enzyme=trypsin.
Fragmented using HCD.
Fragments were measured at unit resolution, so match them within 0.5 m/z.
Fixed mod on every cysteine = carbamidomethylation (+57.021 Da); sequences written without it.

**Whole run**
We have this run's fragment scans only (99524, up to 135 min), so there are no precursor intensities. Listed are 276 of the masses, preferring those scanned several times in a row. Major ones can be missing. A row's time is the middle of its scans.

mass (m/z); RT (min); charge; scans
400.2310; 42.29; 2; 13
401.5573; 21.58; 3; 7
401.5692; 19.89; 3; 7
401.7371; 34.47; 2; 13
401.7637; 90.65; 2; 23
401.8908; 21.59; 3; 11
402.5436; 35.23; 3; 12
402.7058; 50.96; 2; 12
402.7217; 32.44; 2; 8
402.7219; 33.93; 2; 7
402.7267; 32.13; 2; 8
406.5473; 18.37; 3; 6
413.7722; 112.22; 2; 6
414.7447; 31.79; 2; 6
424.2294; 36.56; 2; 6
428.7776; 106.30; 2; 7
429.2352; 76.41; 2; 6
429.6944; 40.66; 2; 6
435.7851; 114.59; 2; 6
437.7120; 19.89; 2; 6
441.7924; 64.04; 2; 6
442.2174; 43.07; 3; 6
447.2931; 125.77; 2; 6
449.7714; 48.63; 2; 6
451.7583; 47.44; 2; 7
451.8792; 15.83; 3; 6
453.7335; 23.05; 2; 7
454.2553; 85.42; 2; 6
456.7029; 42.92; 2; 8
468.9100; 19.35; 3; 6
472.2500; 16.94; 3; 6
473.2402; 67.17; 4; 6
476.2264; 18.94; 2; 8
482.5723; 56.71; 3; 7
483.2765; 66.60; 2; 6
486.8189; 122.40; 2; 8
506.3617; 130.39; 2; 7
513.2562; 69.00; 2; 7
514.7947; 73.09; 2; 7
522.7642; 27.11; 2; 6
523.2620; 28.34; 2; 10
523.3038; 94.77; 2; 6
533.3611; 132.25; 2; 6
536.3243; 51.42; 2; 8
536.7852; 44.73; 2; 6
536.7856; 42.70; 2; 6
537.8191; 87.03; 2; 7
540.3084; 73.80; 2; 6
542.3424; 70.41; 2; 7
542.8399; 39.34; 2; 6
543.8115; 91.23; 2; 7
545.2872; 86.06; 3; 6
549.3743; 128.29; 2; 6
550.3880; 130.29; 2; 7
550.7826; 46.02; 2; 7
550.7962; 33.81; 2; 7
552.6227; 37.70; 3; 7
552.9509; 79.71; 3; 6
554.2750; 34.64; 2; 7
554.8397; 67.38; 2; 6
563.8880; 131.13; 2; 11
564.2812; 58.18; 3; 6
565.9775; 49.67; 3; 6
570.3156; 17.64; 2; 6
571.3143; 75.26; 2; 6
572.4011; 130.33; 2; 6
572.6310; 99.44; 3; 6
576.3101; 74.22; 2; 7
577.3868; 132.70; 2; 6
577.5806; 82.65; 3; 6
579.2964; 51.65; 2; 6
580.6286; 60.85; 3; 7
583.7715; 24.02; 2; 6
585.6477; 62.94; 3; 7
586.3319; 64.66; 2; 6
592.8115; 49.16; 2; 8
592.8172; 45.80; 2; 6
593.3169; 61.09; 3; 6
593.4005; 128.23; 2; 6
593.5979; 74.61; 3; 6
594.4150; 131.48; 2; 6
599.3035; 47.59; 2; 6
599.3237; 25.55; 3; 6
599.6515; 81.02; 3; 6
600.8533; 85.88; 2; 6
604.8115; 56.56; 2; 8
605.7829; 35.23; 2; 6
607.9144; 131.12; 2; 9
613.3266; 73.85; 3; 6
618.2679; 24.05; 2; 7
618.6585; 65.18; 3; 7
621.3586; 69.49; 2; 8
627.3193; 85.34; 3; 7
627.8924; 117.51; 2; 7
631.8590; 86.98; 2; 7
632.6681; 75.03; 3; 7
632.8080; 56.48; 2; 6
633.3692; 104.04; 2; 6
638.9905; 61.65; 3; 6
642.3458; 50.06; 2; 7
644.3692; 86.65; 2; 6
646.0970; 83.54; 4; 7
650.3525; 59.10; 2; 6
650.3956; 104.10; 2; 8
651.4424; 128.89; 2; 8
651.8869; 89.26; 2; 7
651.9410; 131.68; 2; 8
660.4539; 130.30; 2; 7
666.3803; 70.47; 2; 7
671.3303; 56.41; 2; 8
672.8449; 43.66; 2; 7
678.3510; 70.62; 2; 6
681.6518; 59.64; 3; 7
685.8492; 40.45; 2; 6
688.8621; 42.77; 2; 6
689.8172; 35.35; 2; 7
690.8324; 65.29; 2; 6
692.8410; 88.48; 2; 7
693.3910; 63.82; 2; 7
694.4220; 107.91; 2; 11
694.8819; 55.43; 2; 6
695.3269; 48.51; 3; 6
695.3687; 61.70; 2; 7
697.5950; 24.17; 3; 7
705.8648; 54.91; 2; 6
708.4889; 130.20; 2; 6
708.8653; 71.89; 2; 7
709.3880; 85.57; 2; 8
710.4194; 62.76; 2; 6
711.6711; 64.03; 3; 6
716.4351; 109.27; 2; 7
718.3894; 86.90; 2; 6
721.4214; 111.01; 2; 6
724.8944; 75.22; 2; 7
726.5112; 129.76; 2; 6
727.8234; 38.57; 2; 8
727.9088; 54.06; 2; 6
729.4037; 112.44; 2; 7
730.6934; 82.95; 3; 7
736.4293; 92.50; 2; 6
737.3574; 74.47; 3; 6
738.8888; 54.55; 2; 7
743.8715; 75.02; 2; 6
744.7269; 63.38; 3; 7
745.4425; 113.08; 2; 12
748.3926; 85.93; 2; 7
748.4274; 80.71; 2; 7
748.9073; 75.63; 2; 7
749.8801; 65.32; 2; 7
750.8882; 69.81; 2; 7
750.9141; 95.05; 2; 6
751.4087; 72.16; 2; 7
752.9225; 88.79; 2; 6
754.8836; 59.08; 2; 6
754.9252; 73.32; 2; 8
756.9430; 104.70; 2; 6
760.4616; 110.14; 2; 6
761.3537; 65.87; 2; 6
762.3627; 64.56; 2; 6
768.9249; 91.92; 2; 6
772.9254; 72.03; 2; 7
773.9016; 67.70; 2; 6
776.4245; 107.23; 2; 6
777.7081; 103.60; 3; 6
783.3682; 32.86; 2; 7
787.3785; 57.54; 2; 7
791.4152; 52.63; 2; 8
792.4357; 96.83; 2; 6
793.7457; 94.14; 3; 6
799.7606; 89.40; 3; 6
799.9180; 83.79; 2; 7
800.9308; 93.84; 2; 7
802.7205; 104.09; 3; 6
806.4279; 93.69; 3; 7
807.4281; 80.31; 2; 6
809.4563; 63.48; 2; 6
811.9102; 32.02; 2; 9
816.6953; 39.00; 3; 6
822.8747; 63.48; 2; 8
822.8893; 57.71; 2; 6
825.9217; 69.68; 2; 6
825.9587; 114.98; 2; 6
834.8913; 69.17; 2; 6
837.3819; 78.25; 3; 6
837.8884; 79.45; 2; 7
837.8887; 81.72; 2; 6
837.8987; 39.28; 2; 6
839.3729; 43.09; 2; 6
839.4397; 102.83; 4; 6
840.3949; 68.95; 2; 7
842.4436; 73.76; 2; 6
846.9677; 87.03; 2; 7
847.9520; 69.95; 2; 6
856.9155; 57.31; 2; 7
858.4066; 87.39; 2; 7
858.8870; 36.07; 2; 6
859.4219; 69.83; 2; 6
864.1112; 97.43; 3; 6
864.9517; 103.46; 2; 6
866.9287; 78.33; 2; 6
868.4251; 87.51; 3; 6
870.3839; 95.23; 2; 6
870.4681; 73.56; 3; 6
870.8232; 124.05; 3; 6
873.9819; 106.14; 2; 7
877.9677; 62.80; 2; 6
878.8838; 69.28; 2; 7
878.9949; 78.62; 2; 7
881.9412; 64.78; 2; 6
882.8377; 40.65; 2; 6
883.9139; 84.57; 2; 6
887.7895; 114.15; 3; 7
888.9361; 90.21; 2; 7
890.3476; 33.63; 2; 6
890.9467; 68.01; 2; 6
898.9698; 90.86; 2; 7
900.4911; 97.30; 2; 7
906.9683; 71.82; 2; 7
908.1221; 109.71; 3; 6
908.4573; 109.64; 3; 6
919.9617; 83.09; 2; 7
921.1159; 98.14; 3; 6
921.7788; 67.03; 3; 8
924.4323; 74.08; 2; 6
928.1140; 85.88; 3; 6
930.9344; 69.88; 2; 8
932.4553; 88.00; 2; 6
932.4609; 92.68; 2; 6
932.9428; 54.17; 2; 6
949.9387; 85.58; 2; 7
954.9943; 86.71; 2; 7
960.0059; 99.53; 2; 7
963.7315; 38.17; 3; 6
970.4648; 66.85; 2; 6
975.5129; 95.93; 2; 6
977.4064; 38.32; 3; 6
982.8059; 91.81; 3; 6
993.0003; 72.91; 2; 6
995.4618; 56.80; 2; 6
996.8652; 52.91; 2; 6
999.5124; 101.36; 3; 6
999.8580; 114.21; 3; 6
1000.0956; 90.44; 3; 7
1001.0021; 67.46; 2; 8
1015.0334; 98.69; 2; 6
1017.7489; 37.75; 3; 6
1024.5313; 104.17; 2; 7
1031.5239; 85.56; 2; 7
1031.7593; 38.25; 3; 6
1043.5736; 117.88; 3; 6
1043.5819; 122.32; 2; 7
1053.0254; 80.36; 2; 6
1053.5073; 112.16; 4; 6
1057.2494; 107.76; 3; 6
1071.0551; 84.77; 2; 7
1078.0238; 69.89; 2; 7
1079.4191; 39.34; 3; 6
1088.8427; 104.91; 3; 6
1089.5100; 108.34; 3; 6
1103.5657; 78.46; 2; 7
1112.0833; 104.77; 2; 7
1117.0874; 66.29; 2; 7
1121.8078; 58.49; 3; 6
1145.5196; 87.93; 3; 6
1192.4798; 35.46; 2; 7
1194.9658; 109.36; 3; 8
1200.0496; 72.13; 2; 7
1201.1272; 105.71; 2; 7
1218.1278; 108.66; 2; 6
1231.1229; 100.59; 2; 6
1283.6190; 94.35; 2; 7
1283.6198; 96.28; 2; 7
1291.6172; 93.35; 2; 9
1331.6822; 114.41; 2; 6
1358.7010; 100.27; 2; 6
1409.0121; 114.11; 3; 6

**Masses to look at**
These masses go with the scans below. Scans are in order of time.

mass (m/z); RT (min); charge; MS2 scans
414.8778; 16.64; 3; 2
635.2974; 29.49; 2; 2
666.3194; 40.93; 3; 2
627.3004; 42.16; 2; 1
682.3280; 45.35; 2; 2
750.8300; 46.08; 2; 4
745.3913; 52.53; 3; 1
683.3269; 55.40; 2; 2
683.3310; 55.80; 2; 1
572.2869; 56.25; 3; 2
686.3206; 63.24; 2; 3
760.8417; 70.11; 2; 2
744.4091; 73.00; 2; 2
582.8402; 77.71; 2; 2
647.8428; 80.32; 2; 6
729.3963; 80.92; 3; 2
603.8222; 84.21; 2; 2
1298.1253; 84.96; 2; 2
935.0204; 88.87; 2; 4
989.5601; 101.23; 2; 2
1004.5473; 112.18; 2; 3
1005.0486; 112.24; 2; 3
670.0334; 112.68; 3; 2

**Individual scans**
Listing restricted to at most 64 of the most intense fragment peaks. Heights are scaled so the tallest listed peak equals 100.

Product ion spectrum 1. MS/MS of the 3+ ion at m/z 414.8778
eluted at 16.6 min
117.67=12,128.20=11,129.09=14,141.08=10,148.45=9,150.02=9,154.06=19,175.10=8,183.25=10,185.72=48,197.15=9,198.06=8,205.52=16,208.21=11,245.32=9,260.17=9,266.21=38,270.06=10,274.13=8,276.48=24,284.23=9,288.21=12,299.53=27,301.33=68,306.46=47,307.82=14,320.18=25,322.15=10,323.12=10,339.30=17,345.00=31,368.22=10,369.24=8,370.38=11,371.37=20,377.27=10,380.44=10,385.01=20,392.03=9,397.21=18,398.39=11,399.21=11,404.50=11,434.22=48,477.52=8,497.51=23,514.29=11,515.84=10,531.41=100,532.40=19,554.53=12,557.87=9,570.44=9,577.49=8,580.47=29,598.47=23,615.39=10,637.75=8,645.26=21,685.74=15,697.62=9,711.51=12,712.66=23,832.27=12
Fragment assignments:
mz,ion
175.10,y1
377.27,y3
531.41,y5
266.21,y5(2+)
301.33,b3
497.51,b5
598.47,b6
477.52,b10(2+)
284.23,b3-NH3
434.22,y4 or b9(2+)
532.40,y5 isotope
Matches:
  RGSPVTNPGSDR (0.99)

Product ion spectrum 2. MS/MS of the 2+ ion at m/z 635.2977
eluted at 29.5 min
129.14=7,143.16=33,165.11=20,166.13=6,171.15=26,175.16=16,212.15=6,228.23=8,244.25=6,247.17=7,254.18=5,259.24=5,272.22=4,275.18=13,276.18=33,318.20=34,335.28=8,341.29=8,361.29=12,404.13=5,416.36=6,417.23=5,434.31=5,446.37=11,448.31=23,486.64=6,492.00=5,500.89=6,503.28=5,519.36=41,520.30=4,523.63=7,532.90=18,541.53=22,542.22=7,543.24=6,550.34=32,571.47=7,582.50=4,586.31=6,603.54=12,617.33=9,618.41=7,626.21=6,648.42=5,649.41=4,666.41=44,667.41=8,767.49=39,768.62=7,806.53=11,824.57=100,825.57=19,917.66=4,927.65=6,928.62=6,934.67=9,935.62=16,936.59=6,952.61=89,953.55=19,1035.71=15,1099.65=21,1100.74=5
Fragment assignments:
mz,ion
175.16,y1
361.29,y3
448.31,y4
519.36,y5
666.41,y6
767.49,y7
824.57,y8
952.61,y9
1099.65,y10
550.34,y10(2+)
171.15,b2
318.20,b3
446.37,b4
503.28,b5
648.42,y6-H2O
806.53,y8-H2O
934.67,y9-H2O
935.62,y9-NH3
541.53,y10-H2O(2+)
586.31,b6-H2O
143.16,a2
520.30,y5 isotope
667.41,y6 isotope
768.62,y7 isotope
825.57,y8 isotope
936.59,y9-NH3 isotope
953.55,y9 isotope
1100.74,y10 isotope
Matches:
  AVM[Oxidation]QGTFASGER (0.99)

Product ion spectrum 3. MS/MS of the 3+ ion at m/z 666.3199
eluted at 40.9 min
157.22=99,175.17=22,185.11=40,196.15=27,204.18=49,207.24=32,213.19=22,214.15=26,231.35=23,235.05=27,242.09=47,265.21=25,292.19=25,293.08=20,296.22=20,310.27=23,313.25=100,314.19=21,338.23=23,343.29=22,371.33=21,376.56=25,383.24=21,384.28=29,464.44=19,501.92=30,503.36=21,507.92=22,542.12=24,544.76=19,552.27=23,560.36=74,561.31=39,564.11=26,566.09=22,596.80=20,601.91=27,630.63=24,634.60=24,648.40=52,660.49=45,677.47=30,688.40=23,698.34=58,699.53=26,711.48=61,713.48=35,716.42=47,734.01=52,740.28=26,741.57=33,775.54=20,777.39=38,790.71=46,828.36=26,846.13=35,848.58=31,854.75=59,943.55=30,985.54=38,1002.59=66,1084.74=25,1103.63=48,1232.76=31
Fragment assignments: none made
Matches: no peptide assigned

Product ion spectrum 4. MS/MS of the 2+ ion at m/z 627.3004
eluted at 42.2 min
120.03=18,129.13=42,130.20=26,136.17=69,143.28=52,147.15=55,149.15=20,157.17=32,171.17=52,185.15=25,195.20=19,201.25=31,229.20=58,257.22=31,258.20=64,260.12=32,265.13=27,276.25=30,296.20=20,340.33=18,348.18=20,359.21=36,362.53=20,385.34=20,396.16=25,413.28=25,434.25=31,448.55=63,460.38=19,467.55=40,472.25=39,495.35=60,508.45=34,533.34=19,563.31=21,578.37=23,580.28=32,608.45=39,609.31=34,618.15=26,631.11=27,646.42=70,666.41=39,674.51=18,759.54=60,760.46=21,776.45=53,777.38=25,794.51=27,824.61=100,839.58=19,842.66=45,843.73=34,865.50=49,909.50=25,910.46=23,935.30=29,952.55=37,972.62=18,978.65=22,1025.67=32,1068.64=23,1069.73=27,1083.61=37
Relative to scan 2, this peptide measures about 15.99 Da lighter. Shared peaks include scan 2's b2, y6, y8 and y9. Shifted by that mass: scan 2's y10 to 1083.61.
Fragment assignments:
mz,ion
666.41,y6
824.61,y8
952.55,y9
1083.61,y10
171.17,b2
157.17,y1-H2O
533.34,y10-H2O(2+)
413.28,b4-NH3
143.28,a2
120.03,imm F
Matches:
  AVMQGTFASGER (0.90)

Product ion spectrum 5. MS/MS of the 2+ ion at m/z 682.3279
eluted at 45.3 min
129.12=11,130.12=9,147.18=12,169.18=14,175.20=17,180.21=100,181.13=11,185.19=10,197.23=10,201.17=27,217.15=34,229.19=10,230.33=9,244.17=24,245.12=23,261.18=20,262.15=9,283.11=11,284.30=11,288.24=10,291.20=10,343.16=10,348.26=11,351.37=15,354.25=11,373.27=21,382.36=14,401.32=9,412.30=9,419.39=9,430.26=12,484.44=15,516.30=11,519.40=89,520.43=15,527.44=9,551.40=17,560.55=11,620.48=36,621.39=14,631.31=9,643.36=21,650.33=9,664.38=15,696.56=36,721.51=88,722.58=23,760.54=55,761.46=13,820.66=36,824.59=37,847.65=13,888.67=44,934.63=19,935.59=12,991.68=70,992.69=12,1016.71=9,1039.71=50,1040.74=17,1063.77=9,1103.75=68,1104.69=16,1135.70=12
Fragment assignments:
mz,ion
147.18,y1
351.37,y3
519.40,y5
620.48,y6
721.51,y7
820.66,y8
934.63,y9
991.68,y10
560.55,y11(2+)
373.27,b3
430.26,b4
643.36,b6
129.12,y1-H2O
412.30,b4-H2O
217.15,a2
516.30,a5
520.43,y5 isotope
621.39,y6 isotope
722.58,y7 isotope
935.59,y9 isotope
992.69,y10 isotope
Matches:
  DEQGNVTTPAGFK (0.99)

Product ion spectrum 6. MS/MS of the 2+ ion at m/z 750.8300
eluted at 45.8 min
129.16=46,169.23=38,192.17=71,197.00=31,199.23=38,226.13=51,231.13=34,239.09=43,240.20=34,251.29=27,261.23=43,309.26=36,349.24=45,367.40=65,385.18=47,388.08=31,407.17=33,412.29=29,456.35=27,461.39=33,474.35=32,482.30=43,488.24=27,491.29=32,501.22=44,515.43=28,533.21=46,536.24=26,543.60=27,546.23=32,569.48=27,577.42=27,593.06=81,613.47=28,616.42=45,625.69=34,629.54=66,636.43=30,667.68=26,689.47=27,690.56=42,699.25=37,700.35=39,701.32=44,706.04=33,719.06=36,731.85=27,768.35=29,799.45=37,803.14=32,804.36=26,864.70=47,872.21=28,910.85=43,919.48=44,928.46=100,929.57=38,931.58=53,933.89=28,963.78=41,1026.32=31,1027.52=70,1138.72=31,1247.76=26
Fragment assignments:
mz,ion
482.30,y4
700.35,y6
799.45,y7
928.46,y8
1027.52,y9
629.54,y11(2+)
474.35,b4
129.16,y1-H2O
226.13,b2-H2O
929.57,y8 isotope
Matches:
  ENTEVEVAM[Oxidation]YGDK (0.99)

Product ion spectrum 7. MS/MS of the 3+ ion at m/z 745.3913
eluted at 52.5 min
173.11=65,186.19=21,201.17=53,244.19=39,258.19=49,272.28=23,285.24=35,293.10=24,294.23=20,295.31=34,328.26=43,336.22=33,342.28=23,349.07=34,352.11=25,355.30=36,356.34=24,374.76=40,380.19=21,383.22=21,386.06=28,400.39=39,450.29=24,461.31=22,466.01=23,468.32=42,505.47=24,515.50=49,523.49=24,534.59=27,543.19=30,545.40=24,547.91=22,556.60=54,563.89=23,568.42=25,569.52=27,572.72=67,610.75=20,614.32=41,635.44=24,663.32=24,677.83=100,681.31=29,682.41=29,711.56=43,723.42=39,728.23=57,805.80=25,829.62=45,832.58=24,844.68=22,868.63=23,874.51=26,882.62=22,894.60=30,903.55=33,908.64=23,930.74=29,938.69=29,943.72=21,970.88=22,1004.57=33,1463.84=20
Fragment assignments:
mz,ion
272.28,y2
400.39,y3
614.32,y5
681.31,y12(2+)
711.56,y20(3+)
201.17,b2
258.19,b3
610.75,b12(2+)
383.22,y3-NH3
468.32,b5-NH3
908.64,b18-H2O(2+)
173.11,a2
Matches:
  TVGVQANTTGQYAAEQTLKPR isolated at M+1 (0.90)

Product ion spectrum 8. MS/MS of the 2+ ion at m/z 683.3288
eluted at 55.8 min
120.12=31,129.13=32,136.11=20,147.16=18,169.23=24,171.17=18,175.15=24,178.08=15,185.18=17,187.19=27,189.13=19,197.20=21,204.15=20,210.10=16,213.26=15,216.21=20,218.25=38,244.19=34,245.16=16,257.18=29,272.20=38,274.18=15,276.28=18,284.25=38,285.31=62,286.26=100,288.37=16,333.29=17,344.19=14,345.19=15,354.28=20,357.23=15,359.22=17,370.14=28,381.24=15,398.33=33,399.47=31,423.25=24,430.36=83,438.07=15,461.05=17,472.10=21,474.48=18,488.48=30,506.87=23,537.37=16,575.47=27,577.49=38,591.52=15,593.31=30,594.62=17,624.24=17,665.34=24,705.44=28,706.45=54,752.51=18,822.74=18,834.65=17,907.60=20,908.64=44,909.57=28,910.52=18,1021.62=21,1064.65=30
Fragment assignments:
mz,ion
147.16,y1
218.25,y2
333.29,y3
430.36,y4
593.31,y5
706.45,y6
834.65,y7
1064.65,y9
189.13,b2
129.13,y1-H2O
171.17,b2-H2O
284.25,b3-H2O
274.18,a3
136.11,imm Y
Matches:
  STLDDQLYPDAK (0.99)

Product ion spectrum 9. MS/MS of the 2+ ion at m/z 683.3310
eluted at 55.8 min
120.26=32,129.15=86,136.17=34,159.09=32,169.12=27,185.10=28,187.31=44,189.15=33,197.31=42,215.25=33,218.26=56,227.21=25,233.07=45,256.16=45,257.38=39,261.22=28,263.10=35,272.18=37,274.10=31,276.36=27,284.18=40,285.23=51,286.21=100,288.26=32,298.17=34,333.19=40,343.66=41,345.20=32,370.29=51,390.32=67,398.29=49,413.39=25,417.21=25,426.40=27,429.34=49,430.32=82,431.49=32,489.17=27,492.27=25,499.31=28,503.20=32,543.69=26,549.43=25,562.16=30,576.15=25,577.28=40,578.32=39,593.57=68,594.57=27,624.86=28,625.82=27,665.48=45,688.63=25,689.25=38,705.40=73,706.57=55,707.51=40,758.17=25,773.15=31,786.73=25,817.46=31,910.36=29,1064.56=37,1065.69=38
The same precursor as scan 8 and at about the same time. The peaks in common include scan 8's b2, y2, y3, y4, y5 and y9.
Fragment assignments:
mz,ion
218.26,y2
333.19,y3
430.32,y4
593.57,y5
1064.56,y9
189.15,b2
417.21,b4
129.15,y1-H2O
413.39,y4-NH3
284.18,b3-H2O
274.10,a3
136.17,imm Y
431.49,y4 isotope
594.57,y5 isotope
Matches:
  STLDDQLYPDAK (0.99)

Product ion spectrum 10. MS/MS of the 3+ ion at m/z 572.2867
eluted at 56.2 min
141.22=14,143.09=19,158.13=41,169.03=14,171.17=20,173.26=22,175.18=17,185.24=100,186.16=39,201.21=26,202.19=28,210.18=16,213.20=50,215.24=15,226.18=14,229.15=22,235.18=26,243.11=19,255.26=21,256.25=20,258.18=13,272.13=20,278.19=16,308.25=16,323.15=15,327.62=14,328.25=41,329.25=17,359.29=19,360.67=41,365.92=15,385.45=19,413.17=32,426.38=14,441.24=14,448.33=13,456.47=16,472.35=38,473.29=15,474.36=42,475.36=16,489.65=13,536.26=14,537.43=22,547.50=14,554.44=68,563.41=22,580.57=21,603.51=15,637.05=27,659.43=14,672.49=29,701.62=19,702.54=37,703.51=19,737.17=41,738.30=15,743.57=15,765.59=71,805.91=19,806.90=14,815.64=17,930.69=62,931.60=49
Fragment assignments:
mz,ion
175.18,y1
308.25,y5(2+)
365.92,y6(2+)
580.57,y10(2+)
637.05,y11(2+)
701.62,y12(2+)
737.17,y13(2+)
765.59,y14(2+)
243.11,b3
169.03,b2-NH3
226.18,b3-NH3
158.13,a2
Matches:
  NAGAEISNLDDLGNRR (0.98)

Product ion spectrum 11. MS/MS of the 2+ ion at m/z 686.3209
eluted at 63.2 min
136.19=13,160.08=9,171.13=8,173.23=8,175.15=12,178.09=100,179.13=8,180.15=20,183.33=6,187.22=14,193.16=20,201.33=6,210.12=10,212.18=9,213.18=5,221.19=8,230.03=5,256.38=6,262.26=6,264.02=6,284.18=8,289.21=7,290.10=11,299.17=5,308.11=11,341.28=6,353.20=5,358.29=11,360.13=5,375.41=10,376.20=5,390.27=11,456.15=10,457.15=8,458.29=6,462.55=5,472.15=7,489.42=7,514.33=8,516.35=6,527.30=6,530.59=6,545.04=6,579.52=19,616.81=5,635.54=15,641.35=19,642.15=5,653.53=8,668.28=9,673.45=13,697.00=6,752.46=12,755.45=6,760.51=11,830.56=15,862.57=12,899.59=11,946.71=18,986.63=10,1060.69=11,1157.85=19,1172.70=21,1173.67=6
Fragment assignments:
mz,ion
175.15,y1
290.10,y2
653.53,y5
752.46,y6
899.59,y7
986.63,y8
1172.70,y10
256.38,b3
472.15,b5
171.13,a2
635.54,y11(2+) or y5-H2O
136.19,imm Y
1173.67,y10 isotope
Matches:
  TPGESFVEYADR isolated at M+1 (0.85)

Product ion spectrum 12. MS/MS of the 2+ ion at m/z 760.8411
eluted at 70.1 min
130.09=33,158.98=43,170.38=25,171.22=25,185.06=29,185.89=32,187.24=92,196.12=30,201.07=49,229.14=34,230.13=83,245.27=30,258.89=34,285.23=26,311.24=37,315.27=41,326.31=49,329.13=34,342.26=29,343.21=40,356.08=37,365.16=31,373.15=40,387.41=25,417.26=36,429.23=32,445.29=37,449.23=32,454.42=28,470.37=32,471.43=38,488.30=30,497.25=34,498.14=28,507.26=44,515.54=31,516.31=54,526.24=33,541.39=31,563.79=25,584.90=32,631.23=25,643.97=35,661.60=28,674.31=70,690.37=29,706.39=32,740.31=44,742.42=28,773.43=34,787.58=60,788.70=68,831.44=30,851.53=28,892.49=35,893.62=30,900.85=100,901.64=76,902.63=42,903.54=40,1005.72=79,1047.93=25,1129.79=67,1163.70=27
Fragment assignments:
mz,ion
706.39,y6
892.49,y8
1005.72,y9
187.24,b2
417.26,b4
516.31,b5
285.23,b3-NH3
488.30,a5
Matches:
  ADDDVIDADFKPAE (0.90)

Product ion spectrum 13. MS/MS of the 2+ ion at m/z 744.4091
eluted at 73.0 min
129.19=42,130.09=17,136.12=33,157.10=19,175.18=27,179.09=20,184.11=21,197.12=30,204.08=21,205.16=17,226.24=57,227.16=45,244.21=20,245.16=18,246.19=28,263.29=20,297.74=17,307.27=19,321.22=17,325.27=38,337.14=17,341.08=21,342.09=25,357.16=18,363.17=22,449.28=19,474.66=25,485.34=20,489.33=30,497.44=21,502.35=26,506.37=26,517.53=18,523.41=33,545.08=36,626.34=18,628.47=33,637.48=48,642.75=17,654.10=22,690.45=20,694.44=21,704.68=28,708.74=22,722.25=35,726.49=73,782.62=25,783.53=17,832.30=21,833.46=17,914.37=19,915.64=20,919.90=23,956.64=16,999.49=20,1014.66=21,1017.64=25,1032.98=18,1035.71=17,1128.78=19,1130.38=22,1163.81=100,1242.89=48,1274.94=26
Fragment assignments:
mz,ion
246.19,y2
1163.81,y11
197.12,b2
325.27,b3
523.41,b5
1014.66,b10
1242.89,b12
129.19,y1-H2O
179.09,b2-H2O
307.27,b3-H2O
506.37,b5-NH3
637.48,y5 or b7
136.12,imm Y
Matches:
  VPQPTGGLTYLDVK (0.99)

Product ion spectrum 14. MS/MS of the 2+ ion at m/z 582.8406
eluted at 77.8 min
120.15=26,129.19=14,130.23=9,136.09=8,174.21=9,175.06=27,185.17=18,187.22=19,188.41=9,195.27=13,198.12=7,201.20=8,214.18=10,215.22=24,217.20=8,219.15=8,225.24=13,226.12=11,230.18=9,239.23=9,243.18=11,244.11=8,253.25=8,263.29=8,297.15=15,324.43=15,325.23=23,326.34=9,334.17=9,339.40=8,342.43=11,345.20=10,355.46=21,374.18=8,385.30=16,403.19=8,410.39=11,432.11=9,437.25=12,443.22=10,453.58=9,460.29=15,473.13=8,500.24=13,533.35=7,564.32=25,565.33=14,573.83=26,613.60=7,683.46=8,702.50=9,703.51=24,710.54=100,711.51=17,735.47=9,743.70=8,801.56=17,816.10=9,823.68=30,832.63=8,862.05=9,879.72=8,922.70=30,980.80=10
Fragment assignments:
mz,ion
175.06,y1
385.30,y3
500.24,y4
613.60,y5
710.54,y6
823.68,y7
922.70,y8
243.18,b2
342.43,b3
403.19,y7-H2O(2+)
225.24,b2-H2O
325.23,b3-NH3
437.25,b4-H2O
215.22,a2
573.83,p-H2O(2+)
711.51,y6 isotope
Matches:
  QNVLPLDLPR (0.99)

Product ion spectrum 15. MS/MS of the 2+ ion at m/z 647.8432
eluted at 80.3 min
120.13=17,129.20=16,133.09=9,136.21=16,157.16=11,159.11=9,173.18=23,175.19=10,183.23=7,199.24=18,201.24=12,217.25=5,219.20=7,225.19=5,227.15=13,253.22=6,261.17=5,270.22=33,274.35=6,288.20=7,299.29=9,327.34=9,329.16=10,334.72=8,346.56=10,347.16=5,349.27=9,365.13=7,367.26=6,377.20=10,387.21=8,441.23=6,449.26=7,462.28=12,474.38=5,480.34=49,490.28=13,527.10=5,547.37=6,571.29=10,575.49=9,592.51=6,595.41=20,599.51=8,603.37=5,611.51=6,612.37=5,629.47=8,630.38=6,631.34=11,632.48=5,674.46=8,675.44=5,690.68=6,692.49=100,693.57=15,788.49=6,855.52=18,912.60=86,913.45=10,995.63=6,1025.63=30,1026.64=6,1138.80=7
Fragment assignments:
mz,ion
175.19,y1
480.34,y4
595.41,y5
692.49,y6
855.52,y7
912.60,y8
1025.63,y9
1138.80,y10
157.16,b2
270.22,b3
603.37,b6
462.28,y4-H2O
674.46,y6-H2O
253.22,b3-NH3
129.20,a2
575.49,a6
120.13,imm F
136.21,imm Y
693.57,y6 isotope
913.45,y8 isotope
1026.64,y9 isotope
Matches:
  GVILGYPDGTFR (0.99)

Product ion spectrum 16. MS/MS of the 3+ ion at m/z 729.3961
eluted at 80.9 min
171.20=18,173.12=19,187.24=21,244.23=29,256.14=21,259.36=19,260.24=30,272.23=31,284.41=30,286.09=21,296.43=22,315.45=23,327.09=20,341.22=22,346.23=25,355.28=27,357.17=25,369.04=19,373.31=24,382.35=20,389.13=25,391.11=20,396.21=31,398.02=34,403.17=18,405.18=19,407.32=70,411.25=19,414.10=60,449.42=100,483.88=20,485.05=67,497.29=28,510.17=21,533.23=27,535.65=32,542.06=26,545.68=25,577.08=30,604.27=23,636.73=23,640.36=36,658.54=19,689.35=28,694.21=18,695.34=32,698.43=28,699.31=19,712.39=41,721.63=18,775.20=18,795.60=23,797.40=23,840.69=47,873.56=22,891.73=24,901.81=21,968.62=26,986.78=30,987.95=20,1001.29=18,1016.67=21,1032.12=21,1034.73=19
Fragment assignments:
mz,ion
407.32,y3
396.21,y7(2+)
1034.73,y10
414.10,b7(2+)
449.42,b8(2+)
968.62,b9
485.05,b9(2+)
577.08,b11(2+)
346.23,b3-NH3
698.43,b6 or b14(2+)
Matches:
  HPQHVVQAALAGADVATIPYK (0.95)

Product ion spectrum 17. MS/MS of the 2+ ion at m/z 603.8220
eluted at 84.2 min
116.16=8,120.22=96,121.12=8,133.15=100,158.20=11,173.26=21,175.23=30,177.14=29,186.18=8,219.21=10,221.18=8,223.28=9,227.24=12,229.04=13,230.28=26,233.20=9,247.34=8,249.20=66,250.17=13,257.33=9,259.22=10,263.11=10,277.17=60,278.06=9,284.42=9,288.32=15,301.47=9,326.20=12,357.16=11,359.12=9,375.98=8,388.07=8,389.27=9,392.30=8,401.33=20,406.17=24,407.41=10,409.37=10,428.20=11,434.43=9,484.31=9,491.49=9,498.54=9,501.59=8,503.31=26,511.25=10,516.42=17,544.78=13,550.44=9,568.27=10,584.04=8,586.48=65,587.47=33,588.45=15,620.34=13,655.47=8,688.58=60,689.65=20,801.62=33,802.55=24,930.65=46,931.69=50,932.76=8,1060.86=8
Fragment assignments:
mz,ion
175.23,y1
288.32,y2
516.42,y4
587.47,y5
688.58,y6
801.62,y7
930.65,y8
277.17,b2
406.17,b3
620.34,b5
158.20,y1-NH3
259.22,b2-H2O
249.20,a2
401.33,y3 or y7(2+)
588.45,y5 isotope
689.65,y6 isotope
Matches:
  FEELTADLLR (0.99)

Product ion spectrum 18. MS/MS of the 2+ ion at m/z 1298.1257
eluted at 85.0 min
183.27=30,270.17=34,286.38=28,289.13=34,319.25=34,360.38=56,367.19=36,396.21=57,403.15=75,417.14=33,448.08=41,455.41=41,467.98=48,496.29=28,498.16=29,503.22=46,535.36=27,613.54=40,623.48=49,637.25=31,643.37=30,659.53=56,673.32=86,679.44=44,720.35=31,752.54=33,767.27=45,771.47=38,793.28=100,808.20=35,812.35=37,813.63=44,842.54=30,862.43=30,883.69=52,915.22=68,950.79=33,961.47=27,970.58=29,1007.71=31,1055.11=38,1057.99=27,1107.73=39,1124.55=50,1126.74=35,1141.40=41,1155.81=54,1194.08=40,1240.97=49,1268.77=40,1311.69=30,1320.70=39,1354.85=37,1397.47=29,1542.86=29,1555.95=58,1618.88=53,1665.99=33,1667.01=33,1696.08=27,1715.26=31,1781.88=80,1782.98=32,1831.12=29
Fragment assignments:
mz,ion
448.08,y4
535.36,y5
812.35,y7
1354.85,y13
1665.99,y16
1542.86,b15
1124.55,b11-H2O
1667.01,y16 isotope
Matches:
  SVANSQDIDLVVDAN[Deamidated]AVAYNSSDVK (0.25)

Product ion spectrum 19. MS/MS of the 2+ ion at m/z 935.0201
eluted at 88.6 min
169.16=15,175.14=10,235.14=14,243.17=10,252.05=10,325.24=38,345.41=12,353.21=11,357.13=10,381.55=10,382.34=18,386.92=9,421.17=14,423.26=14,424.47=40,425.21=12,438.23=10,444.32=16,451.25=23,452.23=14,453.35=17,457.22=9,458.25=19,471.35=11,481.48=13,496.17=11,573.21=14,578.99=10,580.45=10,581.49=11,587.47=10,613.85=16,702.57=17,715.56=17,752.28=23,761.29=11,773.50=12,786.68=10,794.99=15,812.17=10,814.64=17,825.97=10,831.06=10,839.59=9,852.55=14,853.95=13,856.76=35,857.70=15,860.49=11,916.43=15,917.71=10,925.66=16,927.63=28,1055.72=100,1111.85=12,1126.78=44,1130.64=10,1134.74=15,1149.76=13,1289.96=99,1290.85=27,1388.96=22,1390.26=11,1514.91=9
Fragment assignments:
mz,ion
175.14,y1
444.32,y4
856.76,y9
927.63,y10
1055.72,y12
1126.78,y13
1289.96,y14
1388.96,y15
353.21,b4
481.48,b5
580.45,b6
814.64,b8
839.59,y9-NH3
925.66,b10-NH3
325.24,a4
453.35,a5
715.56,a7
786.68,a8
857.70,y9 isotope
1290.85,y14 isotope
Matches:
  GVPVQVYAGAANAGAVLVGR (0.90)

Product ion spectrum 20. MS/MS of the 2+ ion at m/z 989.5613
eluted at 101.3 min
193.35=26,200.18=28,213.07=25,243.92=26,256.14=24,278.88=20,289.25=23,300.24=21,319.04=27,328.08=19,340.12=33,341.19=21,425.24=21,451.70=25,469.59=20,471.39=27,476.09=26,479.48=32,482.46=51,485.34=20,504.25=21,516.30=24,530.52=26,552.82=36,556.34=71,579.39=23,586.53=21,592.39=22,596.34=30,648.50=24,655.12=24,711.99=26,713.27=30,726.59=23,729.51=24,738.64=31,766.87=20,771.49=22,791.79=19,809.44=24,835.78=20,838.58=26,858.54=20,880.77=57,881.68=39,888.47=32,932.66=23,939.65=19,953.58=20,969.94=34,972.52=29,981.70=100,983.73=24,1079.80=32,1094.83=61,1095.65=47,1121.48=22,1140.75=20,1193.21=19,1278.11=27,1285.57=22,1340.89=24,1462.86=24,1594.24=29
Fragment assignments:
mz,ion
289.25,y3
556.34,y6
880.77,y9
981.70,y10
1094.83,y11
953.58,y20(2+)
256.14,b3
1079.80,b12-H2O
485.34,a6
881.68,y9 isotope
1095.65,y11 isotope
Matches:
  AALEGAGLTVITPNLPGLGGR isolated at M+1 (0.90)

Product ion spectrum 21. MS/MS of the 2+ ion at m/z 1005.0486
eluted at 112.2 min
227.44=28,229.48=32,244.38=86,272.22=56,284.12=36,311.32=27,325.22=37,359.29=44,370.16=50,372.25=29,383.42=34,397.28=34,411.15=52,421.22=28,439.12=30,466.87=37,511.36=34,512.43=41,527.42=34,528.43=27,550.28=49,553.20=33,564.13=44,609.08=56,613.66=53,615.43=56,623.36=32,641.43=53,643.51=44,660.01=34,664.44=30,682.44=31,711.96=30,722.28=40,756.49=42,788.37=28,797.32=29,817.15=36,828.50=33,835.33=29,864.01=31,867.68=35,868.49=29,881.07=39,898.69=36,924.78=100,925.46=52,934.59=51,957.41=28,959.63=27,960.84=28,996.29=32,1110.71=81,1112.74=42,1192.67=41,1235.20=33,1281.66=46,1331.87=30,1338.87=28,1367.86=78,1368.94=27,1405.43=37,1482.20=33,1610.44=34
Fragment assignments:
mz,ion
359.29,y3
643.51,y6
756.49,y7
1110.71,y10
1367.86,y13
272.22,b3
641.43,b7
898.69,b10
311.32,b4-H2O
511.36,b6-NH3
623.36,b7-H2O
372.25,a5
244.38,y2 or a3
1368.94,y13 isotope
Matches:
  ASLGAQLSGLWPALVQGDPK isolated at M+1 (0.99)

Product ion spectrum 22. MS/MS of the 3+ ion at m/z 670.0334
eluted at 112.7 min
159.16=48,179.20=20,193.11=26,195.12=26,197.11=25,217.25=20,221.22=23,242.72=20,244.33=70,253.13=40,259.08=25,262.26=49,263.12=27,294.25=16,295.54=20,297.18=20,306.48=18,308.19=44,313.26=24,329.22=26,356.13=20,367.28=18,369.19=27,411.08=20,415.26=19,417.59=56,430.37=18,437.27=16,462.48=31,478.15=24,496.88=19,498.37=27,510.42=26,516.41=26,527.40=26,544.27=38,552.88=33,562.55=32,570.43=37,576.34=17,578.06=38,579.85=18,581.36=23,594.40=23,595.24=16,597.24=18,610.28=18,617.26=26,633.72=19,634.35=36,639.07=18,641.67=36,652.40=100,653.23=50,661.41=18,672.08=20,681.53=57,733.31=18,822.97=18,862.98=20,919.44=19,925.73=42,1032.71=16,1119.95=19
Fragment assignments:
mz,ion
244.33,y2
544.27,y5
925.73,y18(2+)
329.22,b4
733.31,b15(2+)
527.40,y5-NH3
510.42,b6-H2O
Matches:
  ASLGAQLSGLWPALVQGDPK (0.90)

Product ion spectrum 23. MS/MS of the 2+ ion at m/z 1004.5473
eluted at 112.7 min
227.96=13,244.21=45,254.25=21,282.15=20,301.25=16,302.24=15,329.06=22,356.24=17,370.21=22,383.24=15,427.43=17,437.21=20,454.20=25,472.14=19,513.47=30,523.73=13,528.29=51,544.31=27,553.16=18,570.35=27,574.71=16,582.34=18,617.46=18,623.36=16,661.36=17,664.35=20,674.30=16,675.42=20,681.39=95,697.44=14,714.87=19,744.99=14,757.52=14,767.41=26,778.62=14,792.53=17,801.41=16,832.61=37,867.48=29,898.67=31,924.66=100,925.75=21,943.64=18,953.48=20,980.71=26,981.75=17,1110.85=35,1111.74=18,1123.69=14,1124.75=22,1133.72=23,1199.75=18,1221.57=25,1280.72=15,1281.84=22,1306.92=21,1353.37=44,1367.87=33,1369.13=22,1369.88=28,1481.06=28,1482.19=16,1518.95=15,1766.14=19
Fragment assignments:
mz,ion
544.31,y5
924.66,y9
1110.85,y10
1280.72,y12
1367.87,y13
1481.06,y14
528.29,b6
898.67,b10
254.25,b3-H2O
623.36,b7-H2O
767.41,b9-H2O
301.25,a4
757.52,a9
244.21,y2 or a3
925.75,y9 isotope
1111.74,y10 isotope
1482.19,y14 isotope
Matches:
  ASLGAQLSGLWPALVQGDPK (0.90)

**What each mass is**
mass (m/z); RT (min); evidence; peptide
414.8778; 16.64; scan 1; RGSPVTNPGSDR
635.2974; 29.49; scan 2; AVM[Oxidation]QGTFASGER
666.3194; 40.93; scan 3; unlabelled
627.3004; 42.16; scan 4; AVMQGTFASGER
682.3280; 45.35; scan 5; DEQGNVTTPAGFK
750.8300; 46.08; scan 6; ENTEVEVAM[Oxidation]YGDK
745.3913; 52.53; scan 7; TVGVQANTTGQYAAEQTLKPR isolated at M+1
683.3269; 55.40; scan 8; STLDDQLYPDAK
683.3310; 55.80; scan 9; STLDDQLYPDAK
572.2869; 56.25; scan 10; NAGAEISNLDDLGNRR
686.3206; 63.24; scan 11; TPGESFVEYADR isolated at M+1
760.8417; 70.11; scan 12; ADDDVIDADFKPAE
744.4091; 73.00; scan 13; VPQPTGGLTYLDVK
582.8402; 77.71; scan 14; QNVLPLDLPR
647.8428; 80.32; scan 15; GVILGYPDGTFR
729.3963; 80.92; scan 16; HPQHVVQAALAGADVATIPYK
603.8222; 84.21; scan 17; FEELTADLLR
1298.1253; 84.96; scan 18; SVANSQDIDLVVDAN[Deamidated]AVAYNSSDVK (only a guess)
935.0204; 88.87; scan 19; GVPVQVYAGAANAGAVLVGR
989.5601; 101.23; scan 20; AALEGAGLTVITPNLPGLGGR isolated at M+1
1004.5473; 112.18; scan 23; ASLGAQLSGLWPALVQGDPK
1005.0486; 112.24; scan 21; ASLGAQLSGLWPALVQGDPK isolated at M+1
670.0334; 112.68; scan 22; ASLGAQLSGLWPALVQGDPK